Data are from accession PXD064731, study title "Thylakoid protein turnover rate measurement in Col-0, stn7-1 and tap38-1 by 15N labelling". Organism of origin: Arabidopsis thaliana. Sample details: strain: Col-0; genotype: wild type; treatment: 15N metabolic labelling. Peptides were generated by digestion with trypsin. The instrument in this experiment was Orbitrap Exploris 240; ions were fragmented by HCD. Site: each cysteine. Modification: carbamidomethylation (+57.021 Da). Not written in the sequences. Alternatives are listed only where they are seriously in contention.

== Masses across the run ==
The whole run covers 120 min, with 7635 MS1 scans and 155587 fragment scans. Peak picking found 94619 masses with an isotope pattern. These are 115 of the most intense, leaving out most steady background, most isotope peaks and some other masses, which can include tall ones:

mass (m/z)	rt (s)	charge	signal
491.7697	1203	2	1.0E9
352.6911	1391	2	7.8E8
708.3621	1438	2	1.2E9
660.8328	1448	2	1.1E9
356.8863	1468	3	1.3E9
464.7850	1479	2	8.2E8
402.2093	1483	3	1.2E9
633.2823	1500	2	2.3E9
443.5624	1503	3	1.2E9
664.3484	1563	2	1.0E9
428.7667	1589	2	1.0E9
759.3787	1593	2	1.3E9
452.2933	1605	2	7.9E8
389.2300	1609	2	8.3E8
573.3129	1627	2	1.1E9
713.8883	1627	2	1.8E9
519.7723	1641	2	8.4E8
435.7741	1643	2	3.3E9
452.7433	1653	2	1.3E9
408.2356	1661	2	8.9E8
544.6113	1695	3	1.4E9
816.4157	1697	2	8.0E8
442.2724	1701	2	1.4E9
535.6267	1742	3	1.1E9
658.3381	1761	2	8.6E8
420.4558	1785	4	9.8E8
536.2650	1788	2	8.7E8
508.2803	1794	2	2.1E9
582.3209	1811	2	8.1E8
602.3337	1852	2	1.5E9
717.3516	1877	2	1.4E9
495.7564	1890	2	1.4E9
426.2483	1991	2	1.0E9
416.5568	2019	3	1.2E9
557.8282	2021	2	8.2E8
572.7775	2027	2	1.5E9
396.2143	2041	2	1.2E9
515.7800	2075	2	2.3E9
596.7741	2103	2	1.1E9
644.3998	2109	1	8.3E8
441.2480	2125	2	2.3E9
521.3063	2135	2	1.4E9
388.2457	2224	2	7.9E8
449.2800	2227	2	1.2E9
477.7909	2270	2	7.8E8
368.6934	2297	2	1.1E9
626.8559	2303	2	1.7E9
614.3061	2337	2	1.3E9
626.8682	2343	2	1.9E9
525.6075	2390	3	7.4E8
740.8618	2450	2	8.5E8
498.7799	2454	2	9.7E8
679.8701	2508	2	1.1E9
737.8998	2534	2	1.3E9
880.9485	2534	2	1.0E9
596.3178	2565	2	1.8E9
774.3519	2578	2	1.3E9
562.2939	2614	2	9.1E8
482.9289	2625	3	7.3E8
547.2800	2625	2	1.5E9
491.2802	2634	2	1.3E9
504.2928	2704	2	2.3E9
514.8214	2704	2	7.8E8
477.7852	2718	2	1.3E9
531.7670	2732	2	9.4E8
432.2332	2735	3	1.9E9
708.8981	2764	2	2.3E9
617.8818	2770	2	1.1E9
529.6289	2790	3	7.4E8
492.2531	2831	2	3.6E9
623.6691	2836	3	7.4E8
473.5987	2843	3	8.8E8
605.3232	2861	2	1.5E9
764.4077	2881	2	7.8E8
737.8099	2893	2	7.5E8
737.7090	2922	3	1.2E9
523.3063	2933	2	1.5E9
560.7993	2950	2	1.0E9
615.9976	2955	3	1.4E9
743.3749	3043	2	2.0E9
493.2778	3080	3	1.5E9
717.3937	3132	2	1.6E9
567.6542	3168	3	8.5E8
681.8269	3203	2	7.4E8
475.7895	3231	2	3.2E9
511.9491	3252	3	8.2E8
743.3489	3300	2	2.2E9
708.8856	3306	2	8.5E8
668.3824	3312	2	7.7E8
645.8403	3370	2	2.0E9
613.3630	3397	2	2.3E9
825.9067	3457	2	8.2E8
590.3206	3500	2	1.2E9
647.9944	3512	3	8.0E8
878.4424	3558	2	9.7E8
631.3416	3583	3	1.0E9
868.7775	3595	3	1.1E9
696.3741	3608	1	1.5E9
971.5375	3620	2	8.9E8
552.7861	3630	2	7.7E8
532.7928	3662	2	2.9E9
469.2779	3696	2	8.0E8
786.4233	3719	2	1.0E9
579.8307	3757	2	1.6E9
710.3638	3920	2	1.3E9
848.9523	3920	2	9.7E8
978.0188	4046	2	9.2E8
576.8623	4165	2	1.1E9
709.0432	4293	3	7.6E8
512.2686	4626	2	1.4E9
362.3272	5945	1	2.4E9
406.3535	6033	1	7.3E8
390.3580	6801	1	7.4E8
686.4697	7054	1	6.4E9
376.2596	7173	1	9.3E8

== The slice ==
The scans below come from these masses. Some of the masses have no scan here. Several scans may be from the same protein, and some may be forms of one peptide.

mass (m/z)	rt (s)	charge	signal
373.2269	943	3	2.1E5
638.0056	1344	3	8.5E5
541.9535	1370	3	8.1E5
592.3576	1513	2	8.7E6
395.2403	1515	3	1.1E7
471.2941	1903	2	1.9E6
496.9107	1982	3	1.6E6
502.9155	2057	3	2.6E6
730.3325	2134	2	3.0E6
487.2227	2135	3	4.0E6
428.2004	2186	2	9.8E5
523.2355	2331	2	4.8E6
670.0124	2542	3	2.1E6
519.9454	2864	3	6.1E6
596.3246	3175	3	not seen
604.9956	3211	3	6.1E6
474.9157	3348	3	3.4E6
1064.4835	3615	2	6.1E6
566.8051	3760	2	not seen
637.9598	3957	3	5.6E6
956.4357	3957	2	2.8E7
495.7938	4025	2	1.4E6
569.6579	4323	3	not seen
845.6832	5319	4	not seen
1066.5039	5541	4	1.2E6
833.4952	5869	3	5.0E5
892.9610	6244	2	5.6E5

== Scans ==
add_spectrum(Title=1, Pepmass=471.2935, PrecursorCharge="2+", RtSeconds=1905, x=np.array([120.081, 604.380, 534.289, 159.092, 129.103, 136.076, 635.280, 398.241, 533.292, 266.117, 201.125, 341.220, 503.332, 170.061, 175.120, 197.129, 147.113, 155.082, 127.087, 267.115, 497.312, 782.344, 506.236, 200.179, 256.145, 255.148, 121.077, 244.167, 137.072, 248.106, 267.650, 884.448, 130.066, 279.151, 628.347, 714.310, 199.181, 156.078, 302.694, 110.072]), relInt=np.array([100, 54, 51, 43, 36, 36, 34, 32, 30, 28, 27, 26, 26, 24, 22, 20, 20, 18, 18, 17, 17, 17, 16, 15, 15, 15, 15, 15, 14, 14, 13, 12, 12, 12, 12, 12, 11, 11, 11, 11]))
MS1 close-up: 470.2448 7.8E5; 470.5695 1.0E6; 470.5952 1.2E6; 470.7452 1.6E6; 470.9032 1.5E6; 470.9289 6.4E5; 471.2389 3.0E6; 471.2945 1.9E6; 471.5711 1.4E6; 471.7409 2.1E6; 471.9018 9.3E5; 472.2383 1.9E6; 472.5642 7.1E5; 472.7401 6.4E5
Suggested sequence: [Gln->pyro-Glu]-QIITSLRK
Estimated confidence: 90%
From: Serine/threonine-protein kinase STN8, chloroplastic (STN8, Q9LZV4)
Fragment matches: 604.380 -> y5; 129.103 -> y1-H2O; 398.241 -> b7(2+); 503.332 -> y4; 197.129 -> a2; 147.113 -> y1; 302.694 -> y5(2+)

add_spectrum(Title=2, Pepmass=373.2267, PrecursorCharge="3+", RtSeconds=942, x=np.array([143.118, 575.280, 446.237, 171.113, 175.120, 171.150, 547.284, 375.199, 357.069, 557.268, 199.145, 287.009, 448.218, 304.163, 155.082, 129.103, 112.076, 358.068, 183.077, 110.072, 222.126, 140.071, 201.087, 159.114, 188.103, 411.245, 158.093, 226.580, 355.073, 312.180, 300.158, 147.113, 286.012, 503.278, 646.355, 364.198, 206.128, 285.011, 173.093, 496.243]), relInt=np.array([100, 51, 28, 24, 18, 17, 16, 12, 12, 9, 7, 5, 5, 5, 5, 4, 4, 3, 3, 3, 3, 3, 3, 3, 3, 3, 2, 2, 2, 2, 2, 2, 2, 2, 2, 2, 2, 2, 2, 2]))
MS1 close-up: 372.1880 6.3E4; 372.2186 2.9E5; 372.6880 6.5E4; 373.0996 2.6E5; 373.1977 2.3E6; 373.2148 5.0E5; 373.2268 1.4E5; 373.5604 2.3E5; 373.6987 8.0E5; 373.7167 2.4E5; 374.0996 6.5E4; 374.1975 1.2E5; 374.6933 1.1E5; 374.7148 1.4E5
Suggested sequence: KIHGTGIVHR
Estimated confidence: 90%
From: Serine/threonine-protein kinase STN8, chloroplastic (STN8, Q9LZV4)
Fragment matches: 175.120 -> y1; 110.072 -> Imm-H; 411.245 -> y3; 158.093 -> y1-NH3; 312.180 -> y2; 206.128 -> y3(2+)

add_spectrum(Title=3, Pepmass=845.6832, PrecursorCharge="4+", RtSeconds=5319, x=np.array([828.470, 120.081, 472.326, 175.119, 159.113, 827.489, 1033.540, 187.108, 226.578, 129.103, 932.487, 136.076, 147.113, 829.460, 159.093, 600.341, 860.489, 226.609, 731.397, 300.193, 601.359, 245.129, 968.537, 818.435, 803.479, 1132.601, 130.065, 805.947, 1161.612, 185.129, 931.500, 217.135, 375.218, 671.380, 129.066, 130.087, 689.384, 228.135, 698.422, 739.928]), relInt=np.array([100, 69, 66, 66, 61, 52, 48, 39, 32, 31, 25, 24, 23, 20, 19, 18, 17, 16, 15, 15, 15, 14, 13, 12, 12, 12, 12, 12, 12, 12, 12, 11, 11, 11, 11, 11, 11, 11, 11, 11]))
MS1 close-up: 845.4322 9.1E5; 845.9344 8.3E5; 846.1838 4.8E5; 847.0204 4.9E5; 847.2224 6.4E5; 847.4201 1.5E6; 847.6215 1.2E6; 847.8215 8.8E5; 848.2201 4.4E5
Suggested sequence: SVLAEAVNMDGASLDKFIEQQVTNSGWIVEK selected as M+1
Estimated confidence: 80%
Alternative assignments: SVLAEAVN[Deamidated]MDGASLDKFIEQQVTNSGWIVEK (5%)
From: Eukaryotic translation initiation factor 3 subunit K (TIF3K1, Q9SZA3)
Fragment matches for the first candidate: 120.081 -> Imm-F; 159.113 -> a2; 1033.540 -> y9; 187.108 -> b2; 129.103 -> y1-H2O; 932.487 -> y8; 147.113 -> y1; 159.093 -> Imm-W; 300.193 -> b3; 818.435 -> y7; 1132.601 -> y10; 130.087 -> y1-NH3

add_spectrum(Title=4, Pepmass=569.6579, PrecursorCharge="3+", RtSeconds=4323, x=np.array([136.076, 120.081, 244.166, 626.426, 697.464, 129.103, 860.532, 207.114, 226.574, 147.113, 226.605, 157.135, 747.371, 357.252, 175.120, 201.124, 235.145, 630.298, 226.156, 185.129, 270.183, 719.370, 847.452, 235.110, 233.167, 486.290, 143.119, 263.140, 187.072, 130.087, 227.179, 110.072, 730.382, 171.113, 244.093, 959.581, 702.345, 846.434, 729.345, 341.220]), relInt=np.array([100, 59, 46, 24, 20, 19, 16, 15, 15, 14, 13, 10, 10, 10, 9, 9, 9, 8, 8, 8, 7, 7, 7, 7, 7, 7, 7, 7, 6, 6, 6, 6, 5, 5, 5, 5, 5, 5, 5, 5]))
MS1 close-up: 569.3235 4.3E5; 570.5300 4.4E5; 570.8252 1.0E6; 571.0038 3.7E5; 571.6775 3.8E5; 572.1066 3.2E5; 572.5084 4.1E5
Suggested sequence: LGEGSFGVVYAGVLLPK selected as M+1
Estimated confidence: 99%
From: Serine/threonine-protein kinase STN8, chloroplastic (STN8, Q9LZV4)
Fragment matches: 136.076 -> Imm-Y; 120.081 -> Imm-F; 244.166 -> y2; 626.426 -> y6; 697.464 -> y7; 129.103 -> y1-H2O; 860.532 -> y8; 207.114 -> SF-CO internal; 147.113 -> y1; 747.371 -> b8; 357.252 -> y3; 235.145 -> VY-CO internal; 226.156 -> y2-H2O; 270.183 -> GVL internal; 235.110 -> SF internal; 143.119 -> a2; 263.140 -> VY internal; 187.072 -> GE internal; 130.087 -> y1-NH3; 171.113 -> b2; 244.093 -> GEG internal; 846.434 -> b9; 341.220 -> AGVL internal

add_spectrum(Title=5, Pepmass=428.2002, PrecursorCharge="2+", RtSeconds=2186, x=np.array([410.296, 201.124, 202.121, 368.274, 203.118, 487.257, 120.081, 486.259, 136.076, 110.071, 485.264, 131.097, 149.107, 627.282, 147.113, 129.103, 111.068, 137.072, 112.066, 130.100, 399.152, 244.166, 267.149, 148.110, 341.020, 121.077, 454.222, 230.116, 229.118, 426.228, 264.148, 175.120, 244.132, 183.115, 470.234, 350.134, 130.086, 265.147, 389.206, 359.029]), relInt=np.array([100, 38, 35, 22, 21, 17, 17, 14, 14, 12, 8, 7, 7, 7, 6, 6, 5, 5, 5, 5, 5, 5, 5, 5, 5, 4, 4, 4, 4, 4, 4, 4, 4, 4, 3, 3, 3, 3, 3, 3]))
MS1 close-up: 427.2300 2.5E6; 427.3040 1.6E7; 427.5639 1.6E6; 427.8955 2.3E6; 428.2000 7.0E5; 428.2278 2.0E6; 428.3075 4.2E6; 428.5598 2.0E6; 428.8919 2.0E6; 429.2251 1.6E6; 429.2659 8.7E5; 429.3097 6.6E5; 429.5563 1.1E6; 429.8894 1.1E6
Suggested sequence: unidentified

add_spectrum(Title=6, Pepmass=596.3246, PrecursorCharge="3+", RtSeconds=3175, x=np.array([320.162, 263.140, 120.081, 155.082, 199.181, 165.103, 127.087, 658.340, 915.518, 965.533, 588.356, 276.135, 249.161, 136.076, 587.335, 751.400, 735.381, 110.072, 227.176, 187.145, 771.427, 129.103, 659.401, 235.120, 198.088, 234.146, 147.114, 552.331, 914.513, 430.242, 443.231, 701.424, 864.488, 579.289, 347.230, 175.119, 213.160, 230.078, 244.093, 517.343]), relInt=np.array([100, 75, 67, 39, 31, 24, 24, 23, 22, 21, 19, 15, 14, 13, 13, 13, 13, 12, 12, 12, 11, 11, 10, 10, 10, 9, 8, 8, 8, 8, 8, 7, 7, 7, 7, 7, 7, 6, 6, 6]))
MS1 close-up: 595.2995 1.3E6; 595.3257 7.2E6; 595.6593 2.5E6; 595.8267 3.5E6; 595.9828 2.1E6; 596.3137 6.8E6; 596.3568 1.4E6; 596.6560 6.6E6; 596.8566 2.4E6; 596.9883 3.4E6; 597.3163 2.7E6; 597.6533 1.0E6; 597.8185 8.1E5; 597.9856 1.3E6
Suggested sequence: HPYFLLGGDQAAAVLSK
Estimated confidence: 99%
From: Serine/threonine-protein kinase STN8, chloroplastic (STN8, Q9LZV4)
Fragment matches: 120.081 -> Imm-F; 658.340 -> b5; 136.076 -> Imm-Y; 110.072 -> Imm-H; 771.427 -> b6; 129.103 -> y1-H2O; 235.120 -> b2; 234.146 -> y2; 147.114 -> y1; 443.231 -> b8(2+); 347.230 -> y3; 230.078 -> GGD internal; 517.343 -> y5

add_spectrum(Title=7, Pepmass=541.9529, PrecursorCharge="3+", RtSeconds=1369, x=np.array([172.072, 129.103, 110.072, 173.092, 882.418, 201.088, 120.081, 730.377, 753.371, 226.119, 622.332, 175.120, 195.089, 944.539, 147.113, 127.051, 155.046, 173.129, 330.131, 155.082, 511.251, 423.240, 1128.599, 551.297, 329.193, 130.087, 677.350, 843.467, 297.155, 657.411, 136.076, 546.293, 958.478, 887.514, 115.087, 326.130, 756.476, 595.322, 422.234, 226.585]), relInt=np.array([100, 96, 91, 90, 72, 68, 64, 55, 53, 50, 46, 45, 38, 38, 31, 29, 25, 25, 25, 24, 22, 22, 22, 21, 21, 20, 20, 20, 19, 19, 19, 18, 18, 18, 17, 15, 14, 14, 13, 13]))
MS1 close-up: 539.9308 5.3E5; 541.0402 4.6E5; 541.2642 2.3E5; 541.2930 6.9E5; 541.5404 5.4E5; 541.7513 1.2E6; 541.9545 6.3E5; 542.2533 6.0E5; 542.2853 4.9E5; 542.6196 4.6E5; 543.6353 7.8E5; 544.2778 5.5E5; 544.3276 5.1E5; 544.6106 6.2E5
Suggested sequence: GNVPQAVDLPSPHHR
Estimated confidence: 99%
From: Nuclear pore complex protein GP210 (GB210, F4KHD8)
Fragment matches: 172.072 -> b2; 110.072 -> Imm-H; 730.377 -> y6; 175.120 -> y1; 155.046 -> b2-NH3; 511.251 -> PQAVD internal; 1128.599 -> y10; 677.350 -> y12(2+); 843.467 -> y7; 297.155 -> PQA internal; 546.293 -> y4; 958.478 -> y8; 422.234 -> y7(2+)
Apparently also in the isolation window: AEEMAQTFR, 2+, precursor 541.75. Ions: 201.088 -> b2; 330.131 -> b3; 423.240 -> y3; 551.297 -> y4; 622.332 -> y5; 753.371 -> y6; 882.418 -> y7

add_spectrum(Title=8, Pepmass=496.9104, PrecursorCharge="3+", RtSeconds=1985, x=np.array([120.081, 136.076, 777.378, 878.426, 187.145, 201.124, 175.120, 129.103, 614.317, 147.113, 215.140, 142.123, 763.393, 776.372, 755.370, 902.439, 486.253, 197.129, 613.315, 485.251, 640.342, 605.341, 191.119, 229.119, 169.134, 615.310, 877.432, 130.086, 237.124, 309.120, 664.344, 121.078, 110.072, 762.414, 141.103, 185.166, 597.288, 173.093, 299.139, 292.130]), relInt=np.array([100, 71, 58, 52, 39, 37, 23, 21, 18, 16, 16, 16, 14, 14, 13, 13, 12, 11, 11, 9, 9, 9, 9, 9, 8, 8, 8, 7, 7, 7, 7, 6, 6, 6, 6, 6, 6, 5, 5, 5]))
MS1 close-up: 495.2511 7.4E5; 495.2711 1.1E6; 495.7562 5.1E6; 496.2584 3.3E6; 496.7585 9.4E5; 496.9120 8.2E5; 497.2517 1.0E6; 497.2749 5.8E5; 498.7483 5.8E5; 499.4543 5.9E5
Suggested sequence: FAD[Dehydrated]GTLFDSSYKR
Estimated confidence: 30%
Alternative assignments: FADGT[Dehydrated]LFDSSYKR (10%)
From: Photosynthetic NDH subunit of lumenal location 4, chloroplastic (PNSL4, Q9SCY3), if the peptide is right
Fragment matches for the first candidate: 120.081 -> Imm-F; 136.076 -> Imm-Y; 175.120 -> y1; 755.370 -> y6; 902.439 -> y7; 640.342 -> y5; 191.119 -> a2

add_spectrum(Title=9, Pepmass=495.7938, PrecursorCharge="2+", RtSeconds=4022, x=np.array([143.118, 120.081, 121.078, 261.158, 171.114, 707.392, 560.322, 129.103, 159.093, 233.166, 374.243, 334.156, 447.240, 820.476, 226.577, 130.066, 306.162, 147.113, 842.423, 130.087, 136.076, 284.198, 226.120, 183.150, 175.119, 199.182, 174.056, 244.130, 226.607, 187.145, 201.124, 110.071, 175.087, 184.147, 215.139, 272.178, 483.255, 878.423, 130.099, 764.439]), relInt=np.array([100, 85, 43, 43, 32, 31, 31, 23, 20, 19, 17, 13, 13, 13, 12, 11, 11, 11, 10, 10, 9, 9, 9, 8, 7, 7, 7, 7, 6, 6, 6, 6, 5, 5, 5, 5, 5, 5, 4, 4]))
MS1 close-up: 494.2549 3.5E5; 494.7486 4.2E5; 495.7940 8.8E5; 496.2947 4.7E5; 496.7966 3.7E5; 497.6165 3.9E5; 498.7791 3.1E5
Suggested sequence: GLLFWLNK
Estimated confidence: 99%
From: Transmembrane protein (Q8LDU3)
Fragment matches: 143.118 -> a2; 120.081 -> Imm-F; 261.158 -> y2; 171.114 -> b2; 707.392 -> y5; 560.322 -> y4; 129.103 -> y1-H2O; 159.093 -> Imm-W; 374.243 -> y3; 334.156 -> FW internal; 447.240 -> LFW internal; 820.476 -> y6; 306.162 -> FW-CO internal; 147.113 -> y1; 130.087 -> y1-NH3; 284.198 -> b3; 244.130 -> y2-NH3

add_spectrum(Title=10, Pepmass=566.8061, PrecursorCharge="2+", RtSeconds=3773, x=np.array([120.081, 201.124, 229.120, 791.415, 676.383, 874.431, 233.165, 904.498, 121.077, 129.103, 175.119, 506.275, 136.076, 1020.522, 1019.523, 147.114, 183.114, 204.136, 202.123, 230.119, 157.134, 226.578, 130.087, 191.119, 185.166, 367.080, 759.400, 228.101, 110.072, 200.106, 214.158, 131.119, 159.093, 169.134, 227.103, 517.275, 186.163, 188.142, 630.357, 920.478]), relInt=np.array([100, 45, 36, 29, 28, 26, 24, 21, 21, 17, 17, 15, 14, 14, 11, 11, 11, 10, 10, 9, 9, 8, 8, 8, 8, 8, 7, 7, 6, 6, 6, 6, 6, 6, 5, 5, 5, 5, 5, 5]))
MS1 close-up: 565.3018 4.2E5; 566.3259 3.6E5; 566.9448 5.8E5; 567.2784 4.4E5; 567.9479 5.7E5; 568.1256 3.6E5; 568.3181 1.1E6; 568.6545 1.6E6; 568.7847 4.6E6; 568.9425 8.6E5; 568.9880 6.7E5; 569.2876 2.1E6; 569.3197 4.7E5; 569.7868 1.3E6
Suggested sequence: LDLDGLSMLR
Estimated confidence: 99%
From: Nuclear pore complex protein GP210 (GB210, F4KHD8)
Fragment matches: 201.124 -> a2; 229.120 -> b2; 791.415 -> y7; 676.383 -> y6; 904.498 -> y8; 175.119 -> y1; 506.275 -> y4; 1020.522 -> y9 isotope; 1019.523 -> y9

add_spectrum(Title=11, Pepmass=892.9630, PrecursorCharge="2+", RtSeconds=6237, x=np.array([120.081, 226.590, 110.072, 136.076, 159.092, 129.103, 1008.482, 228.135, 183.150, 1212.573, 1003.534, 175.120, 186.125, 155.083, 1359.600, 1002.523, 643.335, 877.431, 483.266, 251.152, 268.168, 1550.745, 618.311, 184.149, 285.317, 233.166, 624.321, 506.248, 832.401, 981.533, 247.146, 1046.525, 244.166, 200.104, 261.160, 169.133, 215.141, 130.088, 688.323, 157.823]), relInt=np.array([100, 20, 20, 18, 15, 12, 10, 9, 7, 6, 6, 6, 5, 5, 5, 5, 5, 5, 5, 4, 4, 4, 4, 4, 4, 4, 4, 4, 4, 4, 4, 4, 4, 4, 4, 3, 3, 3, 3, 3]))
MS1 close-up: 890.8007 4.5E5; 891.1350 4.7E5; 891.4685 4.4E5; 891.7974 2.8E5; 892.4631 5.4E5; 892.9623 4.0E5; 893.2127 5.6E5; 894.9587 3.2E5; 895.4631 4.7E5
Suggested sequence: unknown

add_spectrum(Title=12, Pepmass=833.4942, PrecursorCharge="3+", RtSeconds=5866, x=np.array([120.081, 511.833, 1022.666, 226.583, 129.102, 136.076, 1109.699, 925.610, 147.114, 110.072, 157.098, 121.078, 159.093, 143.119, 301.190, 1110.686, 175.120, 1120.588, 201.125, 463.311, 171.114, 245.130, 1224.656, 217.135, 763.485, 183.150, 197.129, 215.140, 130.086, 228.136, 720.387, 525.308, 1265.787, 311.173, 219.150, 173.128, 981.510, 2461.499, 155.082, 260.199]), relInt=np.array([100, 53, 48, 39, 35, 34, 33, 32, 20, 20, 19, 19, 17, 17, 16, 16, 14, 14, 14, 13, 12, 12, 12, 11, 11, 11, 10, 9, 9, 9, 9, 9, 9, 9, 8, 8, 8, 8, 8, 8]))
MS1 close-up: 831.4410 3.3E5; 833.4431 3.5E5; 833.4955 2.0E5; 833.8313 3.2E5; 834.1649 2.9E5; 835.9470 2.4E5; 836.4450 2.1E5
Suggested sequence: GLGTTIVTVYDIGVSPPLSALALIK
Estimated confidence: 90%
From: Nuclear pore complex protein GP210 (GB210, F4KHD8)
Fragment matches: 511.833 -> y10(2+); 1022.666 -> y10; 129.102 -> y1-H2O; 136.076 -> Imm-Y; 1109.699 -> y11; 925.610 -> y9; 147.114 -> y1; 157.098 -> GV internal; 143.119 -> a2; 1120.588 -> b11; 201.125 -> VT internal; 463.311 -> y9(2+); 171.114 -> b2; 197.129 -> TI-H2O internal; 215.140 -> TI internal; 130.086 -> y1-NH3; 228.136 -> b3; 525.308 -> b6-H2O; 1265.787 -> y13; 311.173 -> b4-H2O; 173.128 -> VT-CO internal; 260.199 -> y2

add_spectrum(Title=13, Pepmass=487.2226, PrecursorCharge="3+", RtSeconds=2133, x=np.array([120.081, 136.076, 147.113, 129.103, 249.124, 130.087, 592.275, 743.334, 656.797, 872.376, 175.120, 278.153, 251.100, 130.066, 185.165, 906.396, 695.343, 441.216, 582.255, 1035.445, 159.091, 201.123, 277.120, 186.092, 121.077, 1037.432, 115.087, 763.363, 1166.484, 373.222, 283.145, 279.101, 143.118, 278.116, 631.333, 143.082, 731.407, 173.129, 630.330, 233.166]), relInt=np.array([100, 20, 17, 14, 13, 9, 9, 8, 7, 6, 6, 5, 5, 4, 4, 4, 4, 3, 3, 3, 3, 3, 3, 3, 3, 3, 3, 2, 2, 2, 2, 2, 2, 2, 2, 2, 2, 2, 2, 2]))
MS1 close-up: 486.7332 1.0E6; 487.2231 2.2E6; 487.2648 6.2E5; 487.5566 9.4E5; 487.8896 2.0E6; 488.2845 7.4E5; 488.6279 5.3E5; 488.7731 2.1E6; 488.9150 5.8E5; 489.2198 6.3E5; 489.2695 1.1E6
Suggested sequence: FEGDRDLADYMK
Estimated confidence: 90%
From: Serine/threonine-protein kinase STN8, chloroplastic (STN8, Q9LZV4)
Fragment matches: 120.081 -> Imm-F; 136.076 -> Imm-Y; 147.113 -> y1; 129.103 -> y1-H2O; 249.124 -> a2; 130.087 -> y1-NH3; 592.275 -> y10(2+); 656.797 -> y11(2+); 278.153 -> y2; 441.216 -> y3; 277.120 -> b2

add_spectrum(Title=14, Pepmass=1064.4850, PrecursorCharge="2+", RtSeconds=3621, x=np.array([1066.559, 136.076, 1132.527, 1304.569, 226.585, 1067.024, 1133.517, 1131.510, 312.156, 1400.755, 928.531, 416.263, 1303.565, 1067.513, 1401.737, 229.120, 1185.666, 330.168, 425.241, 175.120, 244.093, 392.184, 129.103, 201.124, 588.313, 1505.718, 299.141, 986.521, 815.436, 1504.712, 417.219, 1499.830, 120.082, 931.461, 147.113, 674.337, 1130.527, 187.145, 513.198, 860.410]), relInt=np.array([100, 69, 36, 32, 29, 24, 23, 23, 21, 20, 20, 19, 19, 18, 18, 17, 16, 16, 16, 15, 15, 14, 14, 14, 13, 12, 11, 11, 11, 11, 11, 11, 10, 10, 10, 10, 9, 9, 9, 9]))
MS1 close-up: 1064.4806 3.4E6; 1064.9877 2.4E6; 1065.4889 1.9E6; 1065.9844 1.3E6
Suggested sequence: IDYYATVGDPLCEYSYAK
Estimated confidence: 60%
From: Photosynthetic NDH subunit of lumenal location 4, chloroplastic (PNSL4, Q9SCY3), if the peptide is right
Fragment matches: 136.076 -> Imm-Y; 229.120 -> b2; 392.184 -> b3; 129.103 -> y1-H2O; 201.124 -> a2; 147.113 -> y1; 1130.527 -> y9

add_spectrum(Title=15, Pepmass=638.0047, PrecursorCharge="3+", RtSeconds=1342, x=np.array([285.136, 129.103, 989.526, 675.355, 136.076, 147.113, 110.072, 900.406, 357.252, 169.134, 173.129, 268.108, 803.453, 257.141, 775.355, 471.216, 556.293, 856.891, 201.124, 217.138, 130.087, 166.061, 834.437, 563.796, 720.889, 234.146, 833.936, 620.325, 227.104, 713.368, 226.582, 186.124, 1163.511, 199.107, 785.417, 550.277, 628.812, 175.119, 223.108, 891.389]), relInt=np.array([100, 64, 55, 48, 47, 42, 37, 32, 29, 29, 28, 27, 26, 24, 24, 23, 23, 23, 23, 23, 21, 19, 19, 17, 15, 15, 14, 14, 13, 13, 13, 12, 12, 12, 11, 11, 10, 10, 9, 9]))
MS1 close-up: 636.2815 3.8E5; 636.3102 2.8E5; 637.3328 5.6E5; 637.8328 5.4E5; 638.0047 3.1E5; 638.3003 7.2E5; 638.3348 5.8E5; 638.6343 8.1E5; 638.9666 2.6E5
Suggested sequence: LMPESGGSTHHLAHVPLK selected as M+1
Estimated confidence: 90%
From: Nuclear pore complex protein GP210 (GB210, F4KHD8)
Fragment matches: 129.103 -> y1-H2O; 147.113 -> y1; 110.072 -> Imm-H; 357.252 -> y3; 556.293 -> y16(3+); 217.138 -> a2; 130.087 -> y1-NH3; 834.437 -> y16(2+) isotope; 720.889 -> y14(2+); 833.936 -> y16(2+); 785.417 -> y15(2+)

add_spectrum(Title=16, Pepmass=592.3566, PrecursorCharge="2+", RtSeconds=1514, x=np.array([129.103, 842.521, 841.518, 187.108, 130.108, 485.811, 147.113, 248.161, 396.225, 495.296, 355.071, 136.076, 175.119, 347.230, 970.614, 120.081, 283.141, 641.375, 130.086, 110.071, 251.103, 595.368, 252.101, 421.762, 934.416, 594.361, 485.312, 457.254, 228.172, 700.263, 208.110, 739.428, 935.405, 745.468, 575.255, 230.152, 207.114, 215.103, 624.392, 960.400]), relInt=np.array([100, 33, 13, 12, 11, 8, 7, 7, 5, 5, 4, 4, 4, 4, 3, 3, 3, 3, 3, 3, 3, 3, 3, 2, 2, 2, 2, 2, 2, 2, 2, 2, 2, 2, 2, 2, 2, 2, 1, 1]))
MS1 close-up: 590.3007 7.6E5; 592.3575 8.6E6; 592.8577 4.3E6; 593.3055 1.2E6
Suggested sequence: DVKPANLVVTK
Estimated confidence: 99%
From: Serine/threonine-protein kinase STN8, chloroplastic (STN8, Q9LZV4)
Fragment matches: 129.103 -> y1-H2O; 841.518 -> y8; 187.108 -> a2; 130.108 -> y1-H2O isotope; 147.113 -> y1; 248.161 -> y2; 347.230 -> y3; 130.086 -> y1-NH3; 485.312 -> y9(2+); 230.152 -> y2-H2O; 215.103 -> b2

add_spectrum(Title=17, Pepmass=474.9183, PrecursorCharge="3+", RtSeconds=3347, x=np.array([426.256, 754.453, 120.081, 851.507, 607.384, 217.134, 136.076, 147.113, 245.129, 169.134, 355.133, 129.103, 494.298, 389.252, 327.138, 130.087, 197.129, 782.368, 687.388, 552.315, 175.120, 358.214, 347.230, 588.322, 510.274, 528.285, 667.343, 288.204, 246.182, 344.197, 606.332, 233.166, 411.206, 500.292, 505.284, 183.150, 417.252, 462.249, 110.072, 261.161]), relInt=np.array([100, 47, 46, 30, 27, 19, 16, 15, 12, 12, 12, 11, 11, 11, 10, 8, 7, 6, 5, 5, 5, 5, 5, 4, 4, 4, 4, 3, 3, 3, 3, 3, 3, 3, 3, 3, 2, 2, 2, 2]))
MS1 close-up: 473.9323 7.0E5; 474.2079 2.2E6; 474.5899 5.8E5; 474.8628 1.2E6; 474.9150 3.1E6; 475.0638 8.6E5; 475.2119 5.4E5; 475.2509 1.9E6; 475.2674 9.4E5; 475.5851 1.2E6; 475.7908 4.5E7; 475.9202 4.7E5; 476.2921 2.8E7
Suggested sequence: LPMSVIDDYTIR
Estimated confidence: 90%
From: NAD(P)H-quinone oxidoreductase subunit I, chloroplastic (ndhI, P56755)
Fragment matches: 136.076 -> Imm-Y; 389.252 -> y3; 782.368 -> y6; 552.315 -> y4; 175.120 -> y1; 510.274 -> b5-H2O; 528.285 -> b5; 667.343 -> y5; 288.204 -> y2; 411.206 -> b4-H2O; 500.292 -> a5; 183.150 -> a2
Apparently also in the isolation window: VPFLFTVK, 2+, precursor 475.79. Ions: 147.113 -> y1; 197.129 -> b2; 246.182 -> y2; 344.197 -> b3; 347.230 -> y3; 494.298 -> y4; 607.384 -> y5; 754.453 -> y6; 851.507 -> y7

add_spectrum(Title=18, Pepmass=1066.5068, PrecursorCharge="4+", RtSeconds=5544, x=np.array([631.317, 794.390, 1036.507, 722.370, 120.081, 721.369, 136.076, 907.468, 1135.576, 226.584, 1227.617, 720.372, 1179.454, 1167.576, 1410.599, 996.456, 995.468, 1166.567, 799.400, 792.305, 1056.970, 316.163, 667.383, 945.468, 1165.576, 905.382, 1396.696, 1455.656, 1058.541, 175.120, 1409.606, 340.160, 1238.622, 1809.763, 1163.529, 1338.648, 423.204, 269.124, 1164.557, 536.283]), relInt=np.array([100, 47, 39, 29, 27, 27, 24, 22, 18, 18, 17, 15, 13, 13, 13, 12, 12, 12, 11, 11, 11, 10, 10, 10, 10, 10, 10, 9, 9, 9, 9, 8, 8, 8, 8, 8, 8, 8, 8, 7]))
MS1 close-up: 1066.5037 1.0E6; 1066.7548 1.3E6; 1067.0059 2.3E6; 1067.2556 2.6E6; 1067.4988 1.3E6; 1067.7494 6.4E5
Suggested sequence: LAYGPEPAGCFSGDCNIPGNATLLYDINFVEIYPGSNTR
Estimated confidence: 90%
From: Photosynthetic NDH subunit of lumenal location 4, chloroplastic (PNSL4, Q9SCY3)
Fragment matches: 631.317 -> b6; 794.390 -> y7; 1036.507 -> y9; 120.081 -> Imm-F; 136.076 -> Imm-Y; 907.468 -> y8; 1135.576 -> y10; 1227.617 -> y22(2+); 799.400 -> b8; 316.163 -> y6(2+); 1396.696 -> y12; 175.120 -> y1; 340.160 -> PGNA internal; 1809.763 -> b17; 1163.529 -> b11; 269.124 -> PGN internal

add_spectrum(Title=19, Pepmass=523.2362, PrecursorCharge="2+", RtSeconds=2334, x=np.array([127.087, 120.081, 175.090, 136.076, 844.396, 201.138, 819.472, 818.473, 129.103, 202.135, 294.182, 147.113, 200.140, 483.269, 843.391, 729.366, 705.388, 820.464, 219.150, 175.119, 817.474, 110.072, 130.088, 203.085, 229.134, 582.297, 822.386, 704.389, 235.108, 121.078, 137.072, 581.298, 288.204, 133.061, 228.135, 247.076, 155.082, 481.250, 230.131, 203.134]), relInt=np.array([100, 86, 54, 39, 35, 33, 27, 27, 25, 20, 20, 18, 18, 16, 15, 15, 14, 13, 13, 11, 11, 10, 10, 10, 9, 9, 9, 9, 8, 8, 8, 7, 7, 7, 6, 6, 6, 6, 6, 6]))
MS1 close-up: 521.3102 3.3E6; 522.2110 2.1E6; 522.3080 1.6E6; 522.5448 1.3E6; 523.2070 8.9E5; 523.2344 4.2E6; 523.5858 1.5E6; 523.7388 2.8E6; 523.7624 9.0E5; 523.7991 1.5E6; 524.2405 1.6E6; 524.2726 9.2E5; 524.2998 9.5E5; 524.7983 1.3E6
Suggested sequence: AMDFTGEFK
Estimated confidence: 99%
From: Serine/threonine-protein kinase STN8, chloroplastic (STN8, Q9LZV4)
Fragment matches: 120.081 -> Imm-F; 175.090 -> a2; 129.103 -> y1-H2O; 294.182 -> y2; 147.113 -> y1; 843.391 -> y7; 130.088 -> y1-NH3; 203.085 -> b2; 581.298 -> y5

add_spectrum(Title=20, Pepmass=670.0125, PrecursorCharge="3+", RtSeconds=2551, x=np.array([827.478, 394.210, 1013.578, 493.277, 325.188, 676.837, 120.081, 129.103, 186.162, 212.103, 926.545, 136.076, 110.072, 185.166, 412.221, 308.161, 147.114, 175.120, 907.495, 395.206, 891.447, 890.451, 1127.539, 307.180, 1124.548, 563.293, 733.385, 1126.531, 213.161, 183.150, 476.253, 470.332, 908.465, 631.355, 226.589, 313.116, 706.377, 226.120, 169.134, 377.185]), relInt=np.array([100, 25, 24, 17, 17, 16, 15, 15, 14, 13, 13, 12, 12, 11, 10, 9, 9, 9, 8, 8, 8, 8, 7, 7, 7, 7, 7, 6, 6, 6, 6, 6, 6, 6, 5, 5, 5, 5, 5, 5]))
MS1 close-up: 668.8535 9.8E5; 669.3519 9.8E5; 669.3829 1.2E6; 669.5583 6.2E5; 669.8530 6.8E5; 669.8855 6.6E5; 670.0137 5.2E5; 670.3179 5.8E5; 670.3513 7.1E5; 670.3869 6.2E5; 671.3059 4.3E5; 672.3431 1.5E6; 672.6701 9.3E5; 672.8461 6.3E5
Suggested sequence: EGGSIVLPQNEFNHPELK
Estimated confidence: 80%
From: Eukaryotic translation initiation factor 3 subunit K (TIF3K1, Q9SZA3), if the peptide is right
Fragment matches: 676.837 -> y11(2+); 120.081 -> Imm-F; 129.103 -> y1-H2O; 110.072 -> Imm-H; 147.114 -> y1; 1127.539 -> y9; 1124.548 -> b11; 733.385 -> y12(2+); 313.116 -> b4-H2O

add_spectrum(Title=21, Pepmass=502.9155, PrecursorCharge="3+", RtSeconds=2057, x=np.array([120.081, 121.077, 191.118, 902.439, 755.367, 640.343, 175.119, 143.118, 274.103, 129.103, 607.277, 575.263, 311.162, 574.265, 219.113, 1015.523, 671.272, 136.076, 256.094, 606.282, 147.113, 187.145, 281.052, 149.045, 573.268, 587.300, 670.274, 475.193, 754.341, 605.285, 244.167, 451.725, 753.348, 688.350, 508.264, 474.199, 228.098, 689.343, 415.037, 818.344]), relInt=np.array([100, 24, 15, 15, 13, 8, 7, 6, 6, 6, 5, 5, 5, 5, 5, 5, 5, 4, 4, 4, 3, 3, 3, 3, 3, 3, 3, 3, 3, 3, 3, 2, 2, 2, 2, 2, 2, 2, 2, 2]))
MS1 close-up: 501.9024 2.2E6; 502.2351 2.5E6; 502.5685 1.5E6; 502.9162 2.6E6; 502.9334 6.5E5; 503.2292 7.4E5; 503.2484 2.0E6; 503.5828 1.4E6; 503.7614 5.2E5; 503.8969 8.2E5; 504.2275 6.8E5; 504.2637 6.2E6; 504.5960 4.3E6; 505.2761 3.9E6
Suggested sequence: FADGTLFDSSYKR
Estimated confidence: 99%
From: Photosynthetic NDH subunit of lumenal location 4, chloroplastic (PNSL4, Q9SCY3)
Fragment matches: 120.081 -> Imm-F; 191.118 -> a2; 902.439 -> y7; 755.367 -> y6; 640.343 -> y5; 175.119 -> y1; 274.103 -> DGT internal; 219.113 -> b2; 1015.523 -> y8; 136.076 -> Imm-Y; 256.094 -> DGT-H2O internal; 587.300 -> y10(2+); 451.725 -> y7(2+); 508.264 -> y8(2+); 474.199 -> b5-H2O

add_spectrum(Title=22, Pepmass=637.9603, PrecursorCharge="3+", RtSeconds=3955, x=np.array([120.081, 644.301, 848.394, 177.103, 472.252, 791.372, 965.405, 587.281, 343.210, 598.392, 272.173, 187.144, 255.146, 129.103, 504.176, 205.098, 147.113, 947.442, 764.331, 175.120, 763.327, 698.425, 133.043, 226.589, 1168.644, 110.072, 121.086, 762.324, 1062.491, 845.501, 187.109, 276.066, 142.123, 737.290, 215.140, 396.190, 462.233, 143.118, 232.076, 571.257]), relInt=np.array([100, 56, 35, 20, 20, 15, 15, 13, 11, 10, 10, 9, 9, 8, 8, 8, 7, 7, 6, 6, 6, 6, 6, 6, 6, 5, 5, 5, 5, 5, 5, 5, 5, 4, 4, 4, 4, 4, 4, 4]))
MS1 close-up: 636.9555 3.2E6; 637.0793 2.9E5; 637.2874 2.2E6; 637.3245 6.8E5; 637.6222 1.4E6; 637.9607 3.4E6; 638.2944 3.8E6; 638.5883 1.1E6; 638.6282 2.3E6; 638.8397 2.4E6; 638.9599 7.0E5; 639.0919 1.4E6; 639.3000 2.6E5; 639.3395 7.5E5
Suggested sequence: SGLGFCDLDVGFGDEAPR
Estimated confidence: 99%
From: Photosynthetic NDH subunit of lumenal location 4, chloroplastic (PNSL4, Q9SCY3)
Fragment matches: 120.081 -> Imm-F; 644.301 -> y6; 848.394 -> y8; 177.103 -> GF-CO internal; 472.252 -> y4; 791.372 -> y7; 965.405 -> b9; 587.281 -> y5; 343.210 -> y3; 272.173 -> y2; 255.146 -> y2-NH3; 504.176 -> CDLD internal; 205.098 -> GF internal; 175.120 -> y1; 133.043 -> Imm-C(cam); 121.086 -> Imm-F isotope; 1062.491 -> y10; 276.066 -> CD internal; 737.290 -> b7; 396.190 -> y7(2+); 462.233 -> b5

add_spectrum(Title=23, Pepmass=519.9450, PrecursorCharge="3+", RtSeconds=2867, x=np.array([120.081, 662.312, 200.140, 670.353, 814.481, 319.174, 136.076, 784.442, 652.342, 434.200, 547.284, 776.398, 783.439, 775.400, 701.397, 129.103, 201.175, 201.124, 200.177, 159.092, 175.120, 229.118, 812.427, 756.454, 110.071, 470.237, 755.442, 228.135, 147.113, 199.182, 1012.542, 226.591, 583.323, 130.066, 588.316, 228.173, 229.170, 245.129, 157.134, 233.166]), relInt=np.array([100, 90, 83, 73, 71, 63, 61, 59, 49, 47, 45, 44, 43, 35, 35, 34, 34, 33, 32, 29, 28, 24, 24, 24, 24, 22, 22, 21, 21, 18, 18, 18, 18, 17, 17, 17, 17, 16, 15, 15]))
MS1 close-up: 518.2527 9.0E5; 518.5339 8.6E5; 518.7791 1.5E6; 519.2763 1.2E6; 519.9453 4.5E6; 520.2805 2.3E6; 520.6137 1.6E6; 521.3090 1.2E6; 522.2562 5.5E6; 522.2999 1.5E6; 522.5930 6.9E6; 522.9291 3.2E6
Suggested sequence: TRPDLSILDLDSGR
Estimated confidence: 99%
From: Serine/threonine-protein kinase STN8, chloroplastic (STN8, Q9LZV4)
Fragment matches: 662.312 -> y6; 670.353 -> b6; 319.174 -> y3; 652.342 -> b6-H2O; 434.200 -> y4; 547.284 -> y5; 783.439 -> b7; 775.400 -> y7; 175.120 -> y1; 470.237 -> b4; 755.442 -> a7; 583.323 -> b5

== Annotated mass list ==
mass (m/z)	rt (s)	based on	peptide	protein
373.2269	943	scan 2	KIHGTGIVHR	STN8
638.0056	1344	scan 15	LMPESGGSTHHLAHVPLK selected as M+1	GB210
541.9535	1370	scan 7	GNVPQAVDLPSPHHR	GB210
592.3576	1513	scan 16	DVKPANLVVTK	STN8
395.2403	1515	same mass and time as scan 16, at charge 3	DVKPANLVVTK	STN8
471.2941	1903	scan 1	[Gln->pyro-Glu]-QIITSLRK	STN8
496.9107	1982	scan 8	FAD[Dehydrated]GTLFDSSYKR (only a guess)	PNSL4, if the peptide is right
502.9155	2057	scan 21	FADGTLFDSSYKR	PNSL4
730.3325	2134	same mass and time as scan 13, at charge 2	FEGDRDLADYMK	STN8
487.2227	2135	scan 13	FEGDRDLADYMK	STN8
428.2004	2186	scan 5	not assigned	-
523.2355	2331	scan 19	AMDFTGEFK	STN8
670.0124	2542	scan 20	EGGSIVLPQNEFNHPELK (uncertain)	TIF3K1, if the peptide is right
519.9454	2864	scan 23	TRPDLSILDLDSGR	STN8
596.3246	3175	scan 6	HPYFLLGGDQAAAVLSK	STN8
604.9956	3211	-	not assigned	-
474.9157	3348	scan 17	LPMSVIDDYTIR	ndhI
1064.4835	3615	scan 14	IDYYATVGDPLCEYSYAK (uncertain)	PNSL4, if the peptide is right
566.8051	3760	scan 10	LDLDGLSMLR	GB210
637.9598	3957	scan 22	SGLGFCDLDVGFGDEAPR	PNSL4
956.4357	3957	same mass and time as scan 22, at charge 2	SGLGFCDLDVGFGDEAPR	PNSL4
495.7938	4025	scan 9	GLLFWLNK	Transmembrane protein (Q8LDU3)
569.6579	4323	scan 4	LGEGSFGVVYAGVLLPK selected as M+1	STN8
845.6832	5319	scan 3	SVLAEAVNMDGASLDKFIEQQVTNSGWIVEK selected as M+1 (uncertain)	TIF3K1
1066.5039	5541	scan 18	LAYGPEPAGCFSGDCNIPGNATLLYDINFVEIYPGSNTR	PNSL4
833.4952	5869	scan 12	GLGTTIVTVYDIGVSPPLSALALIK	GB210
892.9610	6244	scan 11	not assigned	-

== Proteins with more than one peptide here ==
- Scans 1, 2, 4, 6, 13, 16, 19 and 23: 8 peptides of Serine/threonine-protein kinase STN8, chloroplastic (STN8, Q9LZV4). These scans cover residues 139-155, 172-180, 244-255, 291-318, 433-446 and 474-490 of its 495 residues.
- Scans 7, 10, 12 and 15: 4 peptides of Nuclear pore complex protein GP210 (GB210, F4KHD8). These scans cover residues 130-139, 162-179, 270-284 and 1007-1031 of its 1923 residues.
- Scans 18, 21 and 22: 3 peptides of Photosynthetic NDH subunit of lumenal location 4, chloroplastic (PNSL4, Q9SCY3). These scans cover residues 94-111, 123-135 and 179-217 of its 217 residues. Scans 8 and 14 may belong here too.